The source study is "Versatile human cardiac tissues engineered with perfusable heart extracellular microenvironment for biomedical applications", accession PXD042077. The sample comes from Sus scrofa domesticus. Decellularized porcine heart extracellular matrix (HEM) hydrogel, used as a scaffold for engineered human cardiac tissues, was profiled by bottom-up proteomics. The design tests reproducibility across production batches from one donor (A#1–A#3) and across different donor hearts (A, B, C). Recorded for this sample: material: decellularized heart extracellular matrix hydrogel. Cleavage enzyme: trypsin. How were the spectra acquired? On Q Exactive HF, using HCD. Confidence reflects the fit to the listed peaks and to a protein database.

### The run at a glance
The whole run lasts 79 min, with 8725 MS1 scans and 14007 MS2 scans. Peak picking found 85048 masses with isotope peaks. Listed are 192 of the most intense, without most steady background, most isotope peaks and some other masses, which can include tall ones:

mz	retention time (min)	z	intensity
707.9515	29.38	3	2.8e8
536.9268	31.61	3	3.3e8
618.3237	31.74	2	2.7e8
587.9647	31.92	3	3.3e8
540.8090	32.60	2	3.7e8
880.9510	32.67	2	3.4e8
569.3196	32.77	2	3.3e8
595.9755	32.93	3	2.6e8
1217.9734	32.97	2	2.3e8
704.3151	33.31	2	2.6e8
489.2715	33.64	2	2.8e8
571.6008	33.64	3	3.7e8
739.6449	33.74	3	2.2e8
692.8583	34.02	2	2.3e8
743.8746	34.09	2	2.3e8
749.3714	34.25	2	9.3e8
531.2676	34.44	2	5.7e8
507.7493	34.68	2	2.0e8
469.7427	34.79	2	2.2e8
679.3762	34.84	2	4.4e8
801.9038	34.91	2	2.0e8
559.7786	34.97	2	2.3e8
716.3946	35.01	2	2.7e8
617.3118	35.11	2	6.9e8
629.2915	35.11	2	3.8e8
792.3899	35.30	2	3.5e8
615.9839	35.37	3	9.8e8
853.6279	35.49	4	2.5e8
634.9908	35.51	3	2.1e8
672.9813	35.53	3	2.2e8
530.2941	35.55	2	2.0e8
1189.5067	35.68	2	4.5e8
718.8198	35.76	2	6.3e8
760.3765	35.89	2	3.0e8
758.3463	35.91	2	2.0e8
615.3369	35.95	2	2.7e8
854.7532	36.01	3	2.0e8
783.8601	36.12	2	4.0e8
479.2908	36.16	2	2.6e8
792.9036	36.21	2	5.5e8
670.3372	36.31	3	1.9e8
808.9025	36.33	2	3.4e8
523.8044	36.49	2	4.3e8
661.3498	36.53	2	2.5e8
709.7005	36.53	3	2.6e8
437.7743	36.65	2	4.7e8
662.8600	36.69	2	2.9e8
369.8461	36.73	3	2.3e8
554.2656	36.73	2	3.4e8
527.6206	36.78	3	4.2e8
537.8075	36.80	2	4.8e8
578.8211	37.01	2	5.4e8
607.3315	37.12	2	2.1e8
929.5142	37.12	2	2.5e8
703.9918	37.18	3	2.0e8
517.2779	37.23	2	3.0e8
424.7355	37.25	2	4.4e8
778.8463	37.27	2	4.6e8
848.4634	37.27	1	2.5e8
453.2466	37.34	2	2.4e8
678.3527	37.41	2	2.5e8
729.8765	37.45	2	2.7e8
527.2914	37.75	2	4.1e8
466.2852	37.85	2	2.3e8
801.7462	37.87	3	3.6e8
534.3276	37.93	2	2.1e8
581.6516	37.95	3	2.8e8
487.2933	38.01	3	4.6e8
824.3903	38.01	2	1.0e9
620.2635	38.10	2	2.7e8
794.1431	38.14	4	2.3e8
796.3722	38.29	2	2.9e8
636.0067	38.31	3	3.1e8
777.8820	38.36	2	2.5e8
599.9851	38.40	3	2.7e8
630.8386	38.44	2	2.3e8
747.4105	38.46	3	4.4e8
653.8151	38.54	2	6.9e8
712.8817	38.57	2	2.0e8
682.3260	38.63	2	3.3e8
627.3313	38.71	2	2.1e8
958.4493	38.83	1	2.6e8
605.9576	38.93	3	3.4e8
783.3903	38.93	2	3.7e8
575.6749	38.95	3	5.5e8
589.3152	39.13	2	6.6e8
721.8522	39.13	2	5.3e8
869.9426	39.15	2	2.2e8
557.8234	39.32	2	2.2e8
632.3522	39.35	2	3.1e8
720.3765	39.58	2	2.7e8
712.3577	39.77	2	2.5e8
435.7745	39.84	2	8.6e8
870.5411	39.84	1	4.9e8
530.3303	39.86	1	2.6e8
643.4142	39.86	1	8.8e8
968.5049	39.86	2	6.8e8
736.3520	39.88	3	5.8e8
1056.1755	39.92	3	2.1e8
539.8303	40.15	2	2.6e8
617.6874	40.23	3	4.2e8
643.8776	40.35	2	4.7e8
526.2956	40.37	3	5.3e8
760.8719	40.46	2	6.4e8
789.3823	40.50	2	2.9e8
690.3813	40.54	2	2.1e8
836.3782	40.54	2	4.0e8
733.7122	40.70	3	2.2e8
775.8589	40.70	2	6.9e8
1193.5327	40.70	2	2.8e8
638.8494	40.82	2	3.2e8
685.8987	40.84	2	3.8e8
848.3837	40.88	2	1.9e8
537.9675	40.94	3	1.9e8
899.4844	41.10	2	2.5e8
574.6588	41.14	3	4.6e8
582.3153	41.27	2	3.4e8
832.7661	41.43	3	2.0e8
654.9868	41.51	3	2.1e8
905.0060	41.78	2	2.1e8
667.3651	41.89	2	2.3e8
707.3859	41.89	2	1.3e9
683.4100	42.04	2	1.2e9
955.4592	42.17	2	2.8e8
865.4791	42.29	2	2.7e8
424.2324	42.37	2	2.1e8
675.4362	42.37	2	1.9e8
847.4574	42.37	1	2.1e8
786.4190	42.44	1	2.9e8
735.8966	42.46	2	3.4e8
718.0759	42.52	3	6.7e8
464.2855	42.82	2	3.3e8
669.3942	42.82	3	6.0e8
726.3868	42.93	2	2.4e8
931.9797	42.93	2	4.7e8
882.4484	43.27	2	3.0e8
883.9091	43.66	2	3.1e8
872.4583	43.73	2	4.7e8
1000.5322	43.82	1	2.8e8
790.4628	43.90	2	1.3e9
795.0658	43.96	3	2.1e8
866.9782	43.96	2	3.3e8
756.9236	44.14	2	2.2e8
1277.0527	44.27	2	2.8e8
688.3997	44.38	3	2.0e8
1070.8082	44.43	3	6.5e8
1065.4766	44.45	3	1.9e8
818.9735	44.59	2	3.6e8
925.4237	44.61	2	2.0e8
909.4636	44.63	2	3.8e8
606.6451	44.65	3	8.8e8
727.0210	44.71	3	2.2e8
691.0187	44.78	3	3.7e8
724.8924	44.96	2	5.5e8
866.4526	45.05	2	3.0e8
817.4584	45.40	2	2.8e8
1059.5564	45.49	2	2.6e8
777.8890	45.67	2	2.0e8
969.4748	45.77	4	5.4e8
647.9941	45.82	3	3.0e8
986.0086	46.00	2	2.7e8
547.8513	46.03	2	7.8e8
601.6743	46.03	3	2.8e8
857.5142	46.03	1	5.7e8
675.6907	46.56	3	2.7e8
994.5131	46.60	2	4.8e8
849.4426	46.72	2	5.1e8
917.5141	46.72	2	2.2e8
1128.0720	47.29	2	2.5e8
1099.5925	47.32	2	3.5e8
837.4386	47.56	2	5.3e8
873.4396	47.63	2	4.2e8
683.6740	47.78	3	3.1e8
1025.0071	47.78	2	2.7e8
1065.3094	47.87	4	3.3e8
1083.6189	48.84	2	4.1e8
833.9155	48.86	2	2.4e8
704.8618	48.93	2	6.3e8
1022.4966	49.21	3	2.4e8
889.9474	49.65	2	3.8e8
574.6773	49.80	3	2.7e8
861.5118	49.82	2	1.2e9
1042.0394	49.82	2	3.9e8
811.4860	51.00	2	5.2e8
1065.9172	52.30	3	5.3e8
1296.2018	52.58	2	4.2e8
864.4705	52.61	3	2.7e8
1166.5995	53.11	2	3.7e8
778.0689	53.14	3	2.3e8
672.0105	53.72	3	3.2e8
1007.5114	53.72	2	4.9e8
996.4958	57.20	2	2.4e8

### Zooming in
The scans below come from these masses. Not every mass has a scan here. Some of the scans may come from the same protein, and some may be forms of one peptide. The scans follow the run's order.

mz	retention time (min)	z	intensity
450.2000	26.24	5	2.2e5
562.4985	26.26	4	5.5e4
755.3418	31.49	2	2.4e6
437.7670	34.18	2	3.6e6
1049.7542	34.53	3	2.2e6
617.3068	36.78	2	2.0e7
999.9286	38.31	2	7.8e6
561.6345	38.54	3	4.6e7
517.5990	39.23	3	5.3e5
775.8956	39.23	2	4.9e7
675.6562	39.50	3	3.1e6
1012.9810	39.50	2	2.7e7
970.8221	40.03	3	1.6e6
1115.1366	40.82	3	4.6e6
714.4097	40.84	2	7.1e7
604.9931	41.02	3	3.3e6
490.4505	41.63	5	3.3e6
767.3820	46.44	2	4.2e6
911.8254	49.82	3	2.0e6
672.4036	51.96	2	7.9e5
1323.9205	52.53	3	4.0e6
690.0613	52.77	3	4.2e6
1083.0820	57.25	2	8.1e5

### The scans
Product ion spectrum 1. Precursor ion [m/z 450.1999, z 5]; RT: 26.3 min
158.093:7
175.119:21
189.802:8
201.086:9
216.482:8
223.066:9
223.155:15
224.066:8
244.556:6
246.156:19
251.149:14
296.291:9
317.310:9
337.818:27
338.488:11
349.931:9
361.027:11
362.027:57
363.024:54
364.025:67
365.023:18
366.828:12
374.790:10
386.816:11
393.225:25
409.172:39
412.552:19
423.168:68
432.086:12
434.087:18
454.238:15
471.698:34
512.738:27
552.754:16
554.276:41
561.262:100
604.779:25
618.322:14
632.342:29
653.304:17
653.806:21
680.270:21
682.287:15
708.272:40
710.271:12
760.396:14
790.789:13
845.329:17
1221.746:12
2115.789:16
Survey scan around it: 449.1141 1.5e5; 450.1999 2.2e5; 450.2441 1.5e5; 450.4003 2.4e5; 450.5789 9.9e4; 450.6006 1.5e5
Assignment: HLC[Carbamidomethyl]C[Carbamidomethyl]HHPPSPARDEC[Carbamidomethyl]FAR
Certainty: 0.99
Next best: nothing close
Source protein: Extracellular matrix protein 1 (ECM1, A0A0B8RTR5)
Peak assignments: y9²⁺ at 561.262 | b6²⁺ at 423.168 | b5 at 708.272 | b7²⁺ at 471.698 | y8²⁺ at 512.738 | y3 at 393.225 | y10²⁺ at 604.779 | y11²⁺ isotope at 653.806 | y1 at 175.119 | y2 at 246.156 | b6 at 845.329 | y11²⁺ at 653.304 | y9-NH3²⁺ at 552.754 | a2 at 223.155 | b2 at 251.149 | y1-NH3 at 158.093

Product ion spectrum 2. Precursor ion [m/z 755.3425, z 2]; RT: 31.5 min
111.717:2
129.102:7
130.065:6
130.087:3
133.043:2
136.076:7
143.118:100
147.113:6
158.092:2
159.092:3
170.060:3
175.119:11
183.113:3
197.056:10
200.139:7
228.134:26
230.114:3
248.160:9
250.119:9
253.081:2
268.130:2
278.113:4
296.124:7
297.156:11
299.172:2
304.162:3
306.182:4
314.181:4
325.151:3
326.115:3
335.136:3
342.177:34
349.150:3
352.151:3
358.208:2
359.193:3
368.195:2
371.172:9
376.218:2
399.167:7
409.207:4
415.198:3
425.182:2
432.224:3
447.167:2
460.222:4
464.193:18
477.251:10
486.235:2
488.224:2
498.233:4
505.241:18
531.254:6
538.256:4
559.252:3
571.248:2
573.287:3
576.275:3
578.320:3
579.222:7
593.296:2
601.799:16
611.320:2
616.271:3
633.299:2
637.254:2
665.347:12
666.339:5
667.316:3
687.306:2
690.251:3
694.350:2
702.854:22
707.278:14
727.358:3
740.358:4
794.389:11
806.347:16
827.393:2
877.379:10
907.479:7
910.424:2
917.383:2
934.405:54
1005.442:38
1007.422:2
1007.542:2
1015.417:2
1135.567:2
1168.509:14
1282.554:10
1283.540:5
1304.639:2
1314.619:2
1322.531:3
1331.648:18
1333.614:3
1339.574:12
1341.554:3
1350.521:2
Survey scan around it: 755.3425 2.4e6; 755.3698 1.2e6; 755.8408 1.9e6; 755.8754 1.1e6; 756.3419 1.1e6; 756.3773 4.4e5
Assignment: [Carbamidomethyl]-LGNYAGAVQDC[Carbamidomethyl]ER
Certainty: 0.75
Next best: nothing close
Source protein: Small glutamine-rich tetratricopeptide repeat-containing protein alpha (SGTA, A0A5G2QXK3), if the peptide is right
Peak assignments: a1 at 143.118 | y8 at 934.405 | y9 at 1005.442 | b3 at 342.177 | b2 at 228.134 | y3 at 464.193 | b4 at 505.241 | y6 at 806.347 | y5 at 707.278 | y10 at 1168.509 | y12 at 1339.574 | y1 at 175.119 | y11 at 1282.554 | y7 at 877.379 | int(NY-CO) at 250.119 | y4 at 579.222 | immonium Y at 136.076 | a2 at 200.139 | int(NY) at 278.113 | a3 at 314.181 | int(GNY) at 335.136 | y5-NH3 at 690.251 | int(NYA) at 349.150 | b3-NH3 at 325.151 | b6-NH3 at 616.271 | b5 at 576.275 | y2 at 304.162 | b5-NH3 at 559.252 | immonium C(cam) at 133.043 | y3-NH3 at 447.167 | y1-NH3 at 158.092 | b7-NH3 at 687.306 | b6 at 633.299 | y8-NH3 at 917.383 | int(AVQ) at 299.172

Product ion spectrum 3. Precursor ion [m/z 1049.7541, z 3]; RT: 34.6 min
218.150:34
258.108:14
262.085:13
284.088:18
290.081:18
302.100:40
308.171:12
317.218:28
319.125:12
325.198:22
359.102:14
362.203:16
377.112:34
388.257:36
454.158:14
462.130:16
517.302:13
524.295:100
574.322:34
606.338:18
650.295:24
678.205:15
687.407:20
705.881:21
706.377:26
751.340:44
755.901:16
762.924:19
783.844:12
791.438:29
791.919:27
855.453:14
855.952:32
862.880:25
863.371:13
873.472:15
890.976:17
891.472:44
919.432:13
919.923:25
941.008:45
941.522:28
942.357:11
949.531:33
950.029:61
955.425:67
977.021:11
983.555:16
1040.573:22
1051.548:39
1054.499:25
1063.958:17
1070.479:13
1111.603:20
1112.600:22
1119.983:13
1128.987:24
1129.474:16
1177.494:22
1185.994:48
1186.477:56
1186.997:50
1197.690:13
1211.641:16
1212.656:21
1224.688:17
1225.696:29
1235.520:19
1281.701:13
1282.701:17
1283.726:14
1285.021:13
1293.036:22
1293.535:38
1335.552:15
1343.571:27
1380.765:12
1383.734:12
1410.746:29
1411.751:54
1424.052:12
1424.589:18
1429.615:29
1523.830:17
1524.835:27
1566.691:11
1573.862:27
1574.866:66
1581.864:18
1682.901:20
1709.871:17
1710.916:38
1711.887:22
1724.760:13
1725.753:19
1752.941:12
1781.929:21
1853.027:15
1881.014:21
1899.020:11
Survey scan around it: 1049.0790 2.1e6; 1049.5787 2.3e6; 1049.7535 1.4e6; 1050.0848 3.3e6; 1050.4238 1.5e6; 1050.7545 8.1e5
Assignment: DGEC[Carbamidomethyl]TDVDEC[Carbamidomethyl]ELGTHSC[Carbamidomethyl]QVGFTC[Carbamidomethyl]QNTK
Certainty: 0.99
Next best: nothing close
Source protein: Fibulin-2 (FBLN2, A0A8D1H447)
Peak assignments: y8 at 955.425 | y20²⁺ at 1185.994 | y6 at 751.340 | b3 at 302.100 | y22²⁺ isotope at 1293.535 | int(C[Carbamidomethyl]TD) at 377.112 | y12 at 1429.615 | y23²⁺ at 1343.571 | y15²⁺ at 862.880 | y9 at 1054.499 | y5 at 650.295 | y22²⁺ at 1293.036 | y20-NH3²⁺ at 1177.494 | y21²⁺ at 1235.520 | y15 isotope at 1725.753 | b3-H2O at 284.088 | y18²⁺ at 1063.958 | b4 at 462.130 | y3 at 362.203 | b6 at 678.205 | int(C[Carbamidomethyl]TD-H2O) at 359.102 | y16²⁺ at 919.432 | y19-NH3²⁺ at 1119.983 | y15 at 1724.760 | y13²⁺ at 783.844 | y13 at 1566.691

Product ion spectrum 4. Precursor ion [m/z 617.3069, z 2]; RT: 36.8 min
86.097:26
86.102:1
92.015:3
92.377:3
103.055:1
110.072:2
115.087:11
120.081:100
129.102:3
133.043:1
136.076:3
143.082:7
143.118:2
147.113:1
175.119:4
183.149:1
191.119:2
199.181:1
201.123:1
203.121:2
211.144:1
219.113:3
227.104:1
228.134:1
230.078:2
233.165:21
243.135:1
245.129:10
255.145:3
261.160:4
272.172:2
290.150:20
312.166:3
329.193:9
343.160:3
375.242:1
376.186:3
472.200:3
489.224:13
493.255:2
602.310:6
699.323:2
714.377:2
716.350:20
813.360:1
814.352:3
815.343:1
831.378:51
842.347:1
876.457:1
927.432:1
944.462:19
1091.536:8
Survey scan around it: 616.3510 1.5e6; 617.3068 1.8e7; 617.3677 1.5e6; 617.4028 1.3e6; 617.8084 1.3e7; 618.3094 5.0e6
Assignment: AAFIDNLC[Carbamidomethyl]GPR
Certainty: 0.99
Next best: nothing close
Source protein: Extracellular matrix protein 1 (ECM1, A0A0B8RTR5)
Peak assignments: immonium F at 120.081 | y7 at 831.378 | immonium L/I at 86.097 | int(FI-CO) at 233.165 | b3 at 290.150 | y6 at 716.350 | y8 at 944.462 | y4 at 489.224 | a2 at 115.087 | y3 at 329.193 | y9 at 1091.536 | b2 at 143.082 | y5 at 602.310 | int(FI) at 261.160 | y1 at 175.119 | int(FID) at 376.186 | y3-NH3 at 312.166 | int(IDN) at 343.160 | int(AF) at 219.113 | y7-NH3 at 814.352 | y4-NH3 at 472.200 | y2-NH3 at 255.145 | int(AF-CO) at 191.119 | y2 at 272.172 | int(DN) at 230.078 | y6-NH3 at 699.323 | int(NL) at 228.134 | y8-NH3 at 927.432 | immonium C(cam) at 133.043 | y7-H2O at 813.360

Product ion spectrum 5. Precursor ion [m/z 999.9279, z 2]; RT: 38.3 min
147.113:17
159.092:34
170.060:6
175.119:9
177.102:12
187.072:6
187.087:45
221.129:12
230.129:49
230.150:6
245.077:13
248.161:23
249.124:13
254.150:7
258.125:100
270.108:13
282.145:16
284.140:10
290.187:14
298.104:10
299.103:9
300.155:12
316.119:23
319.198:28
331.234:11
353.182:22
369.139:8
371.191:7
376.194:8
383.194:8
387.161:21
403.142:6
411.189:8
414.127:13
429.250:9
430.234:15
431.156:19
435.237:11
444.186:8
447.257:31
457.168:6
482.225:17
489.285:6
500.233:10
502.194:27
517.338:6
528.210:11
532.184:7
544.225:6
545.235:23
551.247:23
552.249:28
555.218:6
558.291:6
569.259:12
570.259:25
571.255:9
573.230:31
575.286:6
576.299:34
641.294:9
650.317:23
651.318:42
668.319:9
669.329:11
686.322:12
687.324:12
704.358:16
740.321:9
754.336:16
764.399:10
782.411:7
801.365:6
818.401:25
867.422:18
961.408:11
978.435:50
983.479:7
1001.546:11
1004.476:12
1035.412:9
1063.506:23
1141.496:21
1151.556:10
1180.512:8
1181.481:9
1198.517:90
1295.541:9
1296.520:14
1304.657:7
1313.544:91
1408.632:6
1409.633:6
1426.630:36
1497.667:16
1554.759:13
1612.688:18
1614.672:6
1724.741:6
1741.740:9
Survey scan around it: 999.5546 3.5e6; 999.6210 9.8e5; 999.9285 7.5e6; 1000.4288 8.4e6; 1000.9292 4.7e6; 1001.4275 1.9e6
Assignment: AWEDALDGYC[Carbamidomethyl]NQEQATK
Certainty: 0.99
Next best: nothing close
Source protein: Extracellular matrix protein 1 (ECM1, A0A0B8RTR5)
Peak assignments: b2 at 258.125 | y11 at 1313.544 | y10 at 1198.517 | y8 at 978.435 | a2 at 230.129 | y12 at 1426.630 | immonium W at 159.092 | y5 at 576.299 | y4 at 447.257 | b5 at 573.230 | y3 at 319.198 | b4 at 502.194 | y7 at 818.401 | y2 at 248.161 | a5 at 545.235 | y9 at 1141.496 | int(WED) at 431.156 | y14 at 1612.688 | y1 at 147.113 | y13 at 1497.667 | y6 at 704.358 | y4-NH3 at 430.234 | y11-NH3 at 1296.520 | int(ED) at 245.077 | b6 at 686.322 | int(DAL) at 300.155 | y8-NH3 at 961.408 | y15 at 1741.740 | y4-H2O at 429.250 | y9²⁺ at 571.255 | y10-NH3 at 1181.481 | y11-H2O at 1295.541 | y10-H2O at 1180.512 | int(C[Carbamidomethyl]NQE) at 532.184 | y5-H2O at 558.291 | b5-H2O at 555.218 | int(DA) at 187.072 | int(C[Carbamidomethyl]NQ) at 403.142 | y2-H2O at 230.150
Further peaks fit a co-eluting peptide: TFVEDQEFHISSFEER [z=2] - y1 at 175.119 | b2 at 249.124 | y6 at 754.336 | y7 at 867.422 | y8 at 1004.476 | y9 at 1151.556

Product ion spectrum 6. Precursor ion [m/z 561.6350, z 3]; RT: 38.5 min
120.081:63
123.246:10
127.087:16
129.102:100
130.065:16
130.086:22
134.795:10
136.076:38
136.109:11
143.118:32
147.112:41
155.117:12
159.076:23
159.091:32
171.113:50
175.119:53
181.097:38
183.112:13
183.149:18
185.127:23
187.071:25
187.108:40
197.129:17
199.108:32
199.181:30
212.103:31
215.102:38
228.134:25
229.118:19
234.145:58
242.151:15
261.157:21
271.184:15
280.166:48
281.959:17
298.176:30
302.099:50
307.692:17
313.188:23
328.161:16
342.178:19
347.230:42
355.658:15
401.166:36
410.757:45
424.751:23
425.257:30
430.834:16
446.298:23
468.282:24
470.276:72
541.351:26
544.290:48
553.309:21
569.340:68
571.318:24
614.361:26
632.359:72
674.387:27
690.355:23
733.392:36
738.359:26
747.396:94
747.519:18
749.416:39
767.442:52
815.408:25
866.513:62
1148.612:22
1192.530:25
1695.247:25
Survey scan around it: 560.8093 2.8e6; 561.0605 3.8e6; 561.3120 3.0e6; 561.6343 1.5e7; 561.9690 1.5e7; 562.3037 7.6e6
Assignment: no confident match

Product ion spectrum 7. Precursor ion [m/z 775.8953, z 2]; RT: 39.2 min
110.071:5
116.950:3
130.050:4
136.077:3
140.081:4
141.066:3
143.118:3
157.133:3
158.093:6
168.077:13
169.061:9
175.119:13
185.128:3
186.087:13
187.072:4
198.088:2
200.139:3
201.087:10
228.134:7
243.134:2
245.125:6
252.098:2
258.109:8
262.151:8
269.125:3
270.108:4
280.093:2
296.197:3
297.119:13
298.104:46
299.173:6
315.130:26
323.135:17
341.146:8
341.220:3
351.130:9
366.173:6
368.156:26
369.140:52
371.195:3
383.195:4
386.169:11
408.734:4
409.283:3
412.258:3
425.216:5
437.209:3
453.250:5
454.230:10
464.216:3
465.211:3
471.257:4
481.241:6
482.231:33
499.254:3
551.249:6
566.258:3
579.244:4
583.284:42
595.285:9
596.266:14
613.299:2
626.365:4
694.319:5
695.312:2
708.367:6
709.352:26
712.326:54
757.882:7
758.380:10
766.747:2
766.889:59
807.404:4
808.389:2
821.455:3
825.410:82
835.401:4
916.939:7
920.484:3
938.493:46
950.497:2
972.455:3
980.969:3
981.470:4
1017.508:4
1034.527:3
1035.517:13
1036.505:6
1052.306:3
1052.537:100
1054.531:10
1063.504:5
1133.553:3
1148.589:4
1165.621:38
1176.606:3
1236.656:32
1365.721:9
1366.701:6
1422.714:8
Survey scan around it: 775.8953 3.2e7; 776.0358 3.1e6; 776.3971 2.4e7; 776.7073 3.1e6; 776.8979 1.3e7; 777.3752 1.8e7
Assignment: QGEALNLLETGYSR
Certainty: 0.99
Next best: nothing close
Source protein: Extracellular matrix protein 1 (ECM1, A0A0B8RTR5)
Peak assignments: y9 at 1052.537 | y7 at 825.410 | parent-H2O²⁺ at 766.889 | y6 at 712.326 | b4-NH3 at 369.140 | y8 at 938.493 | b3-NH3 at 298.104 | y5 at 583.284 | y10 at 1165.621 | y4 at 482.231 | y11 at 1236.656 | b4-H2O at 368.156 | b3 at 315.130 | b7-NH3 at 709.352 | b6-NH3 at 596.266 | b3-H2O at 297.119 | y9-NH3 at 1035.517 | b2-H2O at 168.077 | b2 at 186.087 | y1 at 175.119 | b4 at 386.169 | int(EA) at 201.087 | b2-NH3 at 169.061 | b6-H2O at 595.285 | int(GEA) at 258.109 | y13 at 1422.714 | y2 at 262.151 | int(LN) at 228.134 | a2 at 158.093 | y2-NH3 at 245.125 | b5-H2O at 481.241 | b7-H2O at 708.367 | int(ALN) at 299.173 | y6-H2O at 694.319 | y3 at 425.216 | y7-H2O at 807.404 | a5 at 471.257 | y10-NH3 at 1148.589 | int(GE) at 187.072 | int(AL) at 185.128 | int(LNL) at 341.220 | int(GEAL) at 371.195 | y5-NH3 at 566.258 | int(AL-CO) at 157.133 | b8-H2O at 821.455 | int(LN-CO) at 200.139 | immonium Y at 136.077 | b5 at 499.254 | y8-H2O at 920.484 | y4-NH3 at 465.211 | int(ALNL) at 412.258 | y9-H2O at 1034.527 | b9-H2O at 950.497 | y7-NH3 at 808.389 | b6 at 613.299 | int(LE) at 243.134

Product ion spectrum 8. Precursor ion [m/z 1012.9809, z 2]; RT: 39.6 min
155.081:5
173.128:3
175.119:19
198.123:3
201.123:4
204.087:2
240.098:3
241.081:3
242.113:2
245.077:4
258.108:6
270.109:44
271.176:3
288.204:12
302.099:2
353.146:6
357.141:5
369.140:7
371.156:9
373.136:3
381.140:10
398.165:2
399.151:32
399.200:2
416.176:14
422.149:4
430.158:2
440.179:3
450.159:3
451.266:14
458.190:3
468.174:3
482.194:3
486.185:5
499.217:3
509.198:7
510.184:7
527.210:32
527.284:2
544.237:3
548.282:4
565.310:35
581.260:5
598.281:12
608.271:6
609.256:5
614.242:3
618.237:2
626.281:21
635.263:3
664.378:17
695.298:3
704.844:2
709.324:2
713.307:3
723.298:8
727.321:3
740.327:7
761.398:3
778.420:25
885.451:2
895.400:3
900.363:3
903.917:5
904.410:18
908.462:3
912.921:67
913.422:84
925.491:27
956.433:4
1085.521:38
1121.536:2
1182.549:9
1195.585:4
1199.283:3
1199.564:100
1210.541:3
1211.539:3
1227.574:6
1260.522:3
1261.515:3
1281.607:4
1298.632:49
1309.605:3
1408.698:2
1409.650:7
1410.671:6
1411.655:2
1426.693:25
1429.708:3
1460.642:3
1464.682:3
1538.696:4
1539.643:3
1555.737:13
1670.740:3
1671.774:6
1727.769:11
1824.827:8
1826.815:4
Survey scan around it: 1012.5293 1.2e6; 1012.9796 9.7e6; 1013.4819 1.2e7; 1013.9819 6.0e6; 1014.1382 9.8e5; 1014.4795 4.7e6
Assignment: LSPGDEQVNC[Carbamidomethyl]FNVNYLR
Certainty: 0.99
Next best: nothing close
Source protein: Extracellular matrix protein 1 (ECM1, A0A0B8RTR5)
Peak assignments: y9 at 1199.564 | y15²⁺ isotope at 913.422 | y15²⁺ at 912.921 | y10 at 1298.632 | int(PGD) at 270.109 | y8 at 1085.521 | y4 at 565.310 | int(PGDEQ) at 527.210 | int(PGDE) at 399.151 | y7 at 925.491 | y6 at 778.420 | y11 at 1426.693 | int(PGDEQV) at 626.281 | y1 at 175.119 | y15-NH3²⁺ at 904.410 | y5 at 664.378 | y3 at 451.266 | y12 at 1555.737 | y2 at 288.204 | y14 at 1727.769 | y9-NH3 at 1182.549 | y15 at 1824.827 | y11-NH3 at 1409.650 | int(EQ) at 258.108 | int(SPGD) at 357.141 | int(PG) at 155.081 | y15-H2O²⁺ at 903.917 | b6-H2O at 581.260 | y4-NH3 at 548.282 | int(DE) at 245.077 | int(NC[Carbamidomethyl]F) at 422.149 | b2 at 201.123 | y12-NH3 at 1538.696 | y10-NH3 at 1281.607 | y16²⁺ at 956.433 | y13 at 1670.740 | y2-NH3 at 271.176 | int(DEQ) at 373.136 | b7 at 727.321 | a2 at 173.128 | int(EQ-H2O) at 240.098 | y7-NH3 at 908.462 | y6-NH3 at 761.398 | b13 at 1460.642 | b7-H2O at 709.324 | int(GDE) at 302.099 | int(SPG) at 242.113 | int(GDEQ) at 430.158

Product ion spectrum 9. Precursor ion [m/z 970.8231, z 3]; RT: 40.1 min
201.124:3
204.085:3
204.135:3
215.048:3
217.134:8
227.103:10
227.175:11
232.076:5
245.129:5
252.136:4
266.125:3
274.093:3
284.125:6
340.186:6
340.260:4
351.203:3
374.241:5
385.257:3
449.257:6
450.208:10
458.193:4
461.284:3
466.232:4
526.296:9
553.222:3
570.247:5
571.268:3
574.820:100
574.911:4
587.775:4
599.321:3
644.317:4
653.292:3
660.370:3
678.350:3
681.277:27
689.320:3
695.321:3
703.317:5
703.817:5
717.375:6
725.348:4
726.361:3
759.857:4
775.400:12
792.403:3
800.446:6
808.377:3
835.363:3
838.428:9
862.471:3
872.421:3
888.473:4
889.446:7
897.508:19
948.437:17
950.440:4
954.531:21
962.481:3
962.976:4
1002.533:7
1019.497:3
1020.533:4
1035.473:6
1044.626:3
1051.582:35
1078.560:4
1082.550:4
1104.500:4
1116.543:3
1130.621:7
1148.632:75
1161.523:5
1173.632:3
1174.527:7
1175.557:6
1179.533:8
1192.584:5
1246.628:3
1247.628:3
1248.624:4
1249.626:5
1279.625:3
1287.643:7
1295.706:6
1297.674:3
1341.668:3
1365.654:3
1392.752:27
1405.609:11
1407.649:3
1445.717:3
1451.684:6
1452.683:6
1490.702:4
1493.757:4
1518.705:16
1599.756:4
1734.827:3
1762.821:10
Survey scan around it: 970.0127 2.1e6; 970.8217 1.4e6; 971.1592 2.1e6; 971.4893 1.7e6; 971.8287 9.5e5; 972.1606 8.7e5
Assignment: AC[Carbamidomethyl]PSHQPGISSGPELPFPPGPPTLDNIK
Certainty: 0.99
Next best: nothing close
Source protein: Extracellular matrix protein 1 (ECM1, A0A0B8RTR5)
Peak assignments: y11²⁺ at 574.820 | y11 at 1148.632 | y10 at 1051.582 | y13 at 1392.752 | b6 at 681.277 | y9 at 954.531 | y8 at 897.508 | b9 at 948.437 | b15 at 1518.705 | b14 at 1405.609 | int(PE) at 227.103 | b17 at 1762.821 | int(PSHQ) at 450.208 | y10²⁺ at 526.296 | int(PF-CO) at 217.134 | b12 at 1179.533 | y11-H2O at 1130.621 | y12 at 1295.706 | int(GPE) at 284.125 | int(PEL) at 340.186 | b10 at 1035.473 | y7 at 800.446 | y8²⁺ at 449.257 | b2 at 232.076 | int(PF) at 245.129 | b14²⁺ isotope at 703.817 | b14²⁺ at 703.317 | y3 at 374.241 | b12-H2O at 1161.523 | b15²⁺ at 759.857 | int(PPG) at 252.136 | b11-H2O at 1104.500 | a15 at 1490.702 | b16²⁺ at 808.377 | a17 at 1734.827 | b5 at 553.222 | int(IS) at 201.124 | b8 at 835.363 | int(HQ) at 266.125

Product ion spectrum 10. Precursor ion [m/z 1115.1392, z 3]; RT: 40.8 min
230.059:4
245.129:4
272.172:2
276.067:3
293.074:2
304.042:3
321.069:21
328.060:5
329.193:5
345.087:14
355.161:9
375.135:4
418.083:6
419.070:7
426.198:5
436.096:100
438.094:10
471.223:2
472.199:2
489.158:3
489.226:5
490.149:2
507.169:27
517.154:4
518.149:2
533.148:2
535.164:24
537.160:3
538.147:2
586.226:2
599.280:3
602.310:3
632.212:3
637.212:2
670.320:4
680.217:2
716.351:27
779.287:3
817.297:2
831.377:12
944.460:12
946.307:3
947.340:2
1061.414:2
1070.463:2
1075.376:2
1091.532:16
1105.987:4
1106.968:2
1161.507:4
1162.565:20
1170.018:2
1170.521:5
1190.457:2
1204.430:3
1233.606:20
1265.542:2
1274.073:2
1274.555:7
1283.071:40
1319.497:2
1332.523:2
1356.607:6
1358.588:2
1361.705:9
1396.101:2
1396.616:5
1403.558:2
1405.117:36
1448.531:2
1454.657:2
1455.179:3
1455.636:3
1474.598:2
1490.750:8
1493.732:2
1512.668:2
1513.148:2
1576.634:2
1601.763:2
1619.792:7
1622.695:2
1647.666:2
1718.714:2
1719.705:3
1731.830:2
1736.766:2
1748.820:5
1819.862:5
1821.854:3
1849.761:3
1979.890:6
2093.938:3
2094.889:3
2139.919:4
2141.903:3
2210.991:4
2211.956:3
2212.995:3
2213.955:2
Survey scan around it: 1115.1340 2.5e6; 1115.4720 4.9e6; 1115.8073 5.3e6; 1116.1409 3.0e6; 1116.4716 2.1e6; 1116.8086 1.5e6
Compared with scan 4, this peptide measures about 2109.80 Da heavier. The peaks in common include scan 4's y2, y3, y4, y5, y6, y7, y8 and y9.
Assignment: C[Carbamidomethyl]C[Carbamidomethyl]DVPFPEQAC[Carbamidomethyl]C[Carbamidomethyl]AEEEKAAFIDNLC[Carbamidomethyl]GPR
Certainty: 0.99
Next best: nothing close
Source protein: Extracellular matrix protein 1 (ECM1, A0A0B8RTR5)
Peak assignments: b3 at 436.096 | y22²⁺ at 1283.071 | y24²⁺ at 1405.117 | y6 at 716.351 | a4 at 507.169 | b4 at 535.164 | b2 at 321.069 | y11 at 1233.606 | y10 at 1162.565 | y9 at 1091.532 | y7 at 831.377 | y8 at 944.460 | y12 at 1361.705 | int(PEQ) at 355.161 | y13 at 1490.750 | y22-NH3²⁺ at 1274.555 | y14 at 1619.792 | y23²⁺ at 1356.607 | b3-H2O at 418.083 | y17 at 1979.890 | y20²⁺ isotope at 1170.521 | y24-NH3²⁺ at 1396.616 | y15 at 1748.820 | int(PEQA) at 426.198 | y3 at 329.193 | y4 at 489.226 | y16 at 1819.862 | y18 at 2139.919 | int(PF) at 245.129 | y19²⁺ at 1105.987 | int(C[Carbamidomethyl]DV) at 375.135 | b4-H2O at 517.154 | y20-NH3²⁺ at 1161.507 | int(PFPEQA) at 670.320 | y19 at 2210.991 | y5 at 602.310 | b6 at 779.287 | int(PFPEQ) at 599.280 | int(C[Carbamidomethyl]D) at 276.067 | b5 at 632.212 | a2 at 293.074 | y20²⁺ at 1170.018 | y22-H2O²⁺ at 1274.073 | y2 at 272.172 | int(PEQAC[Carbamidomethyl]) at 586.226 | int(PFPE) at 471.223 | y18²⁺ at 1070.463 | y24-H2O²⁺ at 1396.101 | b27-NH3²⁺ at 1576.634 | y25²⁺ at 1454.657 | y4-NH3 at 472.199 | y14-H2O at 1601.763

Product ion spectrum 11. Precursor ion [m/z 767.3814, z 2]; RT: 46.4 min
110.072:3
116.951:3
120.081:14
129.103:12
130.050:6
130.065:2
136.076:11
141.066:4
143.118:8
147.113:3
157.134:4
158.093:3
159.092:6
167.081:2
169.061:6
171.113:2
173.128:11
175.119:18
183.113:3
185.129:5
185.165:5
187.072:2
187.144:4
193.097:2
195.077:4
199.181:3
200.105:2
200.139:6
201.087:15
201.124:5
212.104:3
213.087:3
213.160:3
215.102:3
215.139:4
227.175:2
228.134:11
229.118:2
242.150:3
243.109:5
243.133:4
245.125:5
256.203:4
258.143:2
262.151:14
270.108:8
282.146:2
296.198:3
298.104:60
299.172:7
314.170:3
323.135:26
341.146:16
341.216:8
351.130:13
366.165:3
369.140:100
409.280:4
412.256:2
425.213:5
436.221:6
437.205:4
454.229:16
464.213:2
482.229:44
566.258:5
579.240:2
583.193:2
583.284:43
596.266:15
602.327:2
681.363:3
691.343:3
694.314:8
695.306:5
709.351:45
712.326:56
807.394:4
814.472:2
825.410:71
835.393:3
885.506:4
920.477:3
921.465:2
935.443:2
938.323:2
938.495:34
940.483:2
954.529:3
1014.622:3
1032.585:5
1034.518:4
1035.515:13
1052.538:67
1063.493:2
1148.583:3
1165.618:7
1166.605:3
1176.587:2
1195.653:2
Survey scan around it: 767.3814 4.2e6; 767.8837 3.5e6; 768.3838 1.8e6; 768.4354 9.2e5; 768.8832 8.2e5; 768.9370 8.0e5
Compared with scan 7, the neutral mass is about 17.03 Da lighter. Shared peaks include scan 7's y1, y2, y3, y5, y6, y7, y8 and y10. Moved by the same mass: that scan's b2 to 169.061, b3 to 298.104, b4 to 369.140, b5 to 482.229, b6 to 596.266.
Assignment: [Gln->pyro-Glu]-QGEALNLLETGYSR
Certainty: 0.99
Next best: nothing close
Source protein: Extracellular matrix protein 1 (ECM1, A0A0B8RTR5)
Peak assignments: b4 at 369.140 | y7 at 825.410 | b3 at 298.104 | y6 at 712.326 | b7 at 709.351 | b5 at 482.229 | y5 at 583.284 | y8 at 938.495 | y1 at 175.119 | a5 at 454.229 | a4 at 341.146 | int(EA) at 201.087 | b6 at 596.266 | y2 at 262.151 | b4-H2O at 351.130 | int(LN) at 228.134 | immonium Y at 136.076 | a3 at 270.108 | y6-H2O at 694.314 | int(LNL) at 341.216 | y10 at 1165.618 | int(ALN) at 299.172 | int(LN-CO) at 200.139 | b2 at 169.061 | y2-NH3 at 245.125 | y3 at 425.213 | int(AL) at 185.129 | y5-NH3 at 566.258 | y6-NH3 at 695.306 | y7-H2O at 807.394 | int(AL-CO) at 157.134 | b10-H2O at 1034.518 | int(LE) at 243.133 | a2 at 141.066 | int(LE-CO) at 215.139 | y1-NH3 at 158.093 | b7-H2O at 691.343 | int(LL-CO) at 199.181 | y8-H2O at 920.477 | int(EAL) at 314.170 | int(ALNL) at 412.256 | int(LL) at 227.175 | b6-NH3 at 579.240 | b5-H2O at 464.213 | y8-NH3 at 921.465 | int(GE) at 187.072

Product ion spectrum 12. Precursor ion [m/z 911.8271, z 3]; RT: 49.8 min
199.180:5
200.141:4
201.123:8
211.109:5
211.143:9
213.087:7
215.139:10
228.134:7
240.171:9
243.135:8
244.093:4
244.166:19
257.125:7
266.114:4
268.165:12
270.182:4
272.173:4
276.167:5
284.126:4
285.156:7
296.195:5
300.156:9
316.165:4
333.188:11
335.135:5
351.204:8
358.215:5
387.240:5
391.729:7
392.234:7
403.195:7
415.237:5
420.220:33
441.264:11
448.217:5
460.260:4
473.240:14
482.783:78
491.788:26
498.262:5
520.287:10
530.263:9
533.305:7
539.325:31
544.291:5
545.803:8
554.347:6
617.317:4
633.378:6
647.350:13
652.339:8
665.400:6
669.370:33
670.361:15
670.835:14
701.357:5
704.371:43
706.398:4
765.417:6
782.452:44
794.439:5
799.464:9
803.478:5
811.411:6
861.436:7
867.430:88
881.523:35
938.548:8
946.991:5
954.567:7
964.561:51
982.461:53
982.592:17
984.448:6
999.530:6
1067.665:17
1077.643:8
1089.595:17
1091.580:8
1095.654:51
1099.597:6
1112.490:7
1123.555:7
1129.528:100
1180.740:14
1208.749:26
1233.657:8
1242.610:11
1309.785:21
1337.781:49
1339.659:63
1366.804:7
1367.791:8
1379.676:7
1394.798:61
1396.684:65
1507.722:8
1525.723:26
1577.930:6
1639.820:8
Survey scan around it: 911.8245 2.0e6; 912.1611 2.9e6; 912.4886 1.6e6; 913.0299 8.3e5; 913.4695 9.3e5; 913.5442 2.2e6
Assignment: [Carbamidomethyl]-INRIDIVTLLEGPIFDYGNISGTR
Certainty: 0.65
Next best: nothing close
Source protein: Ankyrin 3 (A0A8D0NUY2), if the peptide is right
Peak assignments: y10 at 1129.528 | y8 at 867.430 | b8-H2O²⁺ at 482.783 | y13 at 1396.684 | y12 at 1339.659 | b12 at 1394.798 | y9 at 982.461 | b8-H2O at 964.561 | b9 at 1095.654 | b11 at 1337.781 | b6 at 782.452 | y7 at 704.371 | b7 at 881.523 | b5 at 669.370 | y4 at 420.220 | b9-H2O²⁺ at 539.325 | b10 at 1208.749 | y14 at 1525.723 | b8²⁺ at 491.788 | a11 at 1309.785 | a9 at 1067.665 | int(PIFD) at 473.240 | a10 at 1180.740 | y6 at 647.350 | int(GPI) at 268.165 | y3 at 333.188 | y11 at 1242.610 | b3 at 441.264 | int(TL) at 215.139 | int(LEG) at 300.156 | int(PI) at 211.143 | y14-H2O at 1507.722 | b5-NH3 at 652.339 | b9-H2O at 1077.643 | int(VT) at 201.123 | int(LE) at 243.135 | a12 at 1366.804 | b6²⁺ at 391.729 | y5 at 533.305 | b2 at 285.156 | y10-NH3 at 1112.490 | y4-NH3 at 403.195 | y13-NH3 at 1379.676 | int(NI) at 228.134 | b6-NH3 at 765.417 | b4 at 554.347 | int(YGN) at 335.135 | y2 at 276.167 | int(GPIF) at 415.237 | int(YGNI) at 448.217 | int(PIF) at 358.215 | int(EGP) at 284.126 | int(EGP-H2O) at 266.114 | y3-NH3 at 316.165 | int(NI-CO) at 200.141

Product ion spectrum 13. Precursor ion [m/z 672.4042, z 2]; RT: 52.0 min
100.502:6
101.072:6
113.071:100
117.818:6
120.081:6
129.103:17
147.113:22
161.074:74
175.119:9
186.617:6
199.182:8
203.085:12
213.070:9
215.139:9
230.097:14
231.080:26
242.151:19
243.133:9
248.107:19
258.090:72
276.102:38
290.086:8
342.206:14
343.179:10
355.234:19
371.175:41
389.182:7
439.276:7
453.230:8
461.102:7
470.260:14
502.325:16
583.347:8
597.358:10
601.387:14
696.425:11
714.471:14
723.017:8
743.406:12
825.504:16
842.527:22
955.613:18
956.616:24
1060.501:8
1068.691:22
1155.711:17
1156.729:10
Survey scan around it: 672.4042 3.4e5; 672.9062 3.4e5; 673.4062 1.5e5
Assignment: [Carbamidomethyl]-MSLLQLVEILK
Certainty: 0.60
Next best: M[Carbamidomethyl]SLLQLVEILK (0.15)
Source protein: Unconventional myosin-Ic (A0A480XYS9), if the peptide is right
Peak assignments, assuming the first: a1 at 161.074 | b2-H2O at 258.090 | b3-H2O at 371.175 | b2 at 276.102 | y1 at 147.113 | y7 at 842.527 | y9 at 1068.691 | int(LLQ) at 355.234 | a2 at 248.107 | y8 at 955.613 | y1-H2O at 129.103 | y7-NH3 at 825.504 | y4 at 502.325 | int(QLVE) at 470.260 | y6 at 714.471 | y5 at 601.387 | b6 at 743.406 | int(EI-CO) at 215.139 | int(EI) at 243.133 | b3 at 389.182 | immonium Q at 101.072

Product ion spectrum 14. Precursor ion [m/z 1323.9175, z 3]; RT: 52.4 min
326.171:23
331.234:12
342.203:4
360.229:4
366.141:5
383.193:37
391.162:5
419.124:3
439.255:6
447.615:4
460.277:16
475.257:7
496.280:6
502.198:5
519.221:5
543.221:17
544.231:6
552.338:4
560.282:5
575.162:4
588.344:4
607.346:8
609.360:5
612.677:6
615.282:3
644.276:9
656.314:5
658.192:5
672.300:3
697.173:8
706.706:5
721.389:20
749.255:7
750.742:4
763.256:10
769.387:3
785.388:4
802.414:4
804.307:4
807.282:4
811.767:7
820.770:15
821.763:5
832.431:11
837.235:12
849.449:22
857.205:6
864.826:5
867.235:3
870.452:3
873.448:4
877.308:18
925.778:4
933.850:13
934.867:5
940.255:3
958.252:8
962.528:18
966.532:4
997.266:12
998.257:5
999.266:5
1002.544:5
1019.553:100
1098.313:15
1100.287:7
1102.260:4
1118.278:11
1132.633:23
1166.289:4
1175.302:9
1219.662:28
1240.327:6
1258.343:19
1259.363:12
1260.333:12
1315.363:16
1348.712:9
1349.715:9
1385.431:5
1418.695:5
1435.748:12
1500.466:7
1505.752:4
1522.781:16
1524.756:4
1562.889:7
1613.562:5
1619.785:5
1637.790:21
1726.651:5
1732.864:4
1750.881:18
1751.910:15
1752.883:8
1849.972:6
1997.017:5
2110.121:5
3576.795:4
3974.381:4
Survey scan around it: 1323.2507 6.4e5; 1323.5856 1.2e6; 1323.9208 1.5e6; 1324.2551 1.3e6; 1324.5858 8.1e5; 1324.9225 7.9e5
Assignment: none found

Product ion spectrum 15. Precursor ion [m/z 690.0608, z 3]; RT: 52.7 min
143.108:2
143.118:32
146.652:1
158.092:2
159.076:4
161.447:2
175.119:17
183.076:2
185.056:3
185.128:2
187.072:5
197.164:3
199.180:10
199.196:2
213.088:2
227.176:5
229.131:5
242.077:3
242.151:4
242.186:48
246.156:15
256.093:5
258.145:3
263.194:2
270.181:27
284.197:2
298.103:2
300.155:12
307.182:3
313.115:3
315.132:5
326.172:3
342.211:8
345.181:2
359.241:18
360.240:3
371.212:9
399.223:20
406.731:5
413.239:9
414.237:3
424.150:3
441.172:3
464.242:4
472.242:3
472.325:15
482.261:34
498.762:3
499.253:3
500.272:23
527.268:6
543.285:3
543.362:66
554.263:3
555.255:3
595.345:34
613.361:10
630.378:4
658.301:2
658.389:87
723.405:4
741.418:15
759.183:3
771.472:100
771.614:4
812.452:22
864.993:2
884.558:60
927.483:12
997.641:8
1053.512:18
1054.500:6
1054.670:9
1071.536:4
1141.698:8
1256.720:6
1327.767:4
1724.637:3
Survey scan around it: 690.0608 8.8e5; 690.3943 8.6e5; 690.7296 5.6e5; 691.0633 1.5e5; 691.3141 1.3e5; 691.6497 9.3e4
Assignment: [Carbamidomethyl]-LVETLQADSGLLLDALLAR
Certainty: 0.70
Next best: nothing close
Source protein: Nucleolar protein 3 (A0A8D1D7A9), if the peptide is right
Peak assignments: y7 at 771.472 | y6 at 658.389 | y5 at 543.362 | y8 at 884.558 | a2 at 242.186 | b4-H2O at 482.261 | b5-H2O at 595.345 | a1 at 143.118 | b2 at 270.181 | b4 at 500.272 | b7 at 812.452 | b3 at 399.223 | y3 at 359.241 | b10-H2O at 1053.512 | y1 at 175.119 | y4 at 472.325 | y2 at 246.156 | b6 at 741.418 | int(LDA) at 300.155 | b8 at 927.483 | b5 at 613.361 | int(LL-CO) at 199.180 | int(LLDA) at 413.239 | y10 at 1054.670 | y9 at 997.641 | y3-NH3 at 342.211 | y11 at 1141.698 | b10-NH3 at 1054.500 | y12 at 1256.720 | int(QAD) at 315.132 | int(LL) at 227.176 | int(AD) at 187.072 | y2-NH3 at 229.131 | int(LQ) at 242.151 | y13 at 1327.767 | b6-H2O at 723.405 | b10 at 1071.536 | int(AD-CO) at 159.076 | int(ETLQ) at 472.242 | int(SGL) at 258.145 | int(TLQA) at 414.237 | y1-NH3 at 158.092 | int(AL) at 185.128 | int(GLL) at 284.197

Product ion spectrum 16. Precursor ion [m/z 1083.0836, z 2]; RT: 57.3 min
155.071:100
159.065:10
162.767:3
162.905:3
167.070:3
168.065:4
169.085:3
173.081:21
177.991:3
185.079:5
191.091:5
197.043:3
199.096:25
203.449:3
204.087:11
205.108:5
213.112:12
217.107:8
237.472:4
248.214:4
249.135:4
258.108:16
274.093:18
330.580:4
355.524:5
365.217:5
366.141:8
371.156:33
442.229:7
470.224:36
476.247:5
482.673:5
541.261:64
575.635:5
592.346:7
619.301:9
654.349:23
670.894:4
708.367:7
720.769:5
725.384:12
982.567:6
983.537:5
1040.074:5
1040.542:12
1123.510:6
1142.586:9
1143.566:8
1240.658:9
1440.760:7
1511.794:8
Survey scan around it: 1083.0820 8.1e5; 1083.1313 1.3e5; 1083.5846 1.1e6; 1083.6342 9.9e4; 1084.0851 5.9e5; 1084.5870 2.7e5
Assignment: [Acetyl]-AAADVALASLVTGLYDVQAFK
Certainty: 0.99
Next best: nothing close
Source protein: Uridine 5'-monophosphate synthase (UMPS, F1SQ55)
Peak assignments: b6 at 541.261 | b5 at 470.224 | b4 at 371.156 | b7 at 654.349 | int(AAD) at 258.108 | b8 at 725.384 | y9 at 1040.542 | y11 at 1240.658 | y14 at 1511.794 | y5 at 592.346 | y13 at 1440.760 | a5 at 442.229 | y3 at 365.217 | y4-NH3 at 476.247

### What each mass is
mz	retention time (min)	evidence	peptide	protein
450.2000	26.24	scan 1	HLC[Carbamidomethyl]C[Carbamidomethyl]HHPPSPARDEC[Carbamidomethyl]FAR	ECM1
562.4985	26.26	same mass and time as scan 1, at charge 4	HLC[Carbamidomethyl]C[Carbamidomethyl]HHPPSPARDEC[Carbamidomethyl]FAR	ECM1
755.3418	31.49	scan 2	[Carbamidomethyl]-LGNYAGAVQDC[Carbamidomethyl]ER (uncertain)	SGTA, if the peptide is right
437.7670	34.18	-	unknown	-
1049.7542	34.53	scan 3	DGEC[Carbamidomethyl]TDVDEC[Carbamidomethyl]ELGTHSC[Carbamidomethyl]QVGFTC[Carbamidomethyl]QNTK	FBLN2
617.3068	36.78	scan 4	AAFIDNLC[Carbamidomethyl]GPR	ECM1
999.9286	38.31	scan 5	AWEDALDGYC[Carbamidomethyl]NQEQATK	ECM1
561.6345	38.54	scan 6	unknown	-
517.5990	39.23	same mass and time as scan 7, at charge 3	QGEALNLLETGYSR	ECM1
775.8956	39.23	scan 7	QGEALNLLETGYSR	ECM1
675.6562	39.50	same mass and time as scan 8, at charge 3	LSPGDEQVNC[Carbamidomethyl]FNVNYLR	ECM1
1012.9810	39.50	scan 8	LSPGDEQVNC[Carbamidomethyl]FNVNYLR	ECM1
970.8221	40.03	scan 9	AC[Carbamidomethyl]PSHQPGISSGPELPFPPGPPTLDNIK	ECM1
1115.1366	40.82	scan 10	C[Carbamidomethyl]C[Carbamidomethyl]DVPFPEQAC[Carbamidomethyl]C[Carbamidomethyl]AEEEKAAFIDNLC[Carbamidomethyl]GPR	ECM1
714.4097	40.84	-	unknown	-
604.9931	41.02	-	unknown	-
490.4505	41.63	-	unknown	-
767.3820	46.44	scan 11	[Gln->pyro-Glu]-QGEALNLLETGYSR	ECM1
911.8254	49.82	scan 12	[Carbamidomethyl]-INRIDIVTLLEGPIFDYGNISGTR (uncertain)	Ankyrin 3 (A0A8D0NUY2), if the peptide is right
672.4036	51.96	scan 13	[Carbamidomethyl]-MSLLQLVEILK (uncertain)	Unconventional myosin-Ic (A0A480XYS9), if the peptide is right
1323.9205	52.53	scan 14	unknown	-
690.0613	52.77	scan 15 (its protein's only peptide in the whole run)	[Carbamidomethyl]-LVETLQADSGLLLDALLAR (uncertain)	Nucleolar protein 3 (A0A8D1D7A9), if the peptide is right (rests on one peptide)
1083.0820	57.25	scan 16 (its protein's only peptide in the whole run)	[Acetyl]-AAADVALASLVTGLYDVQAFK	UMPS (rests on one peptide)

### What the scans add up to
- Scans 1, 4, 5, 7, 8, 9, 10 and 11: 7 peptides of Extracellular matrix protein 1 (ECM1, A0A0B8RTR5). These scans cover residues 207-220, 284-311, 362-378, 382-399, 450-477 and 490-506 of its 541 residues.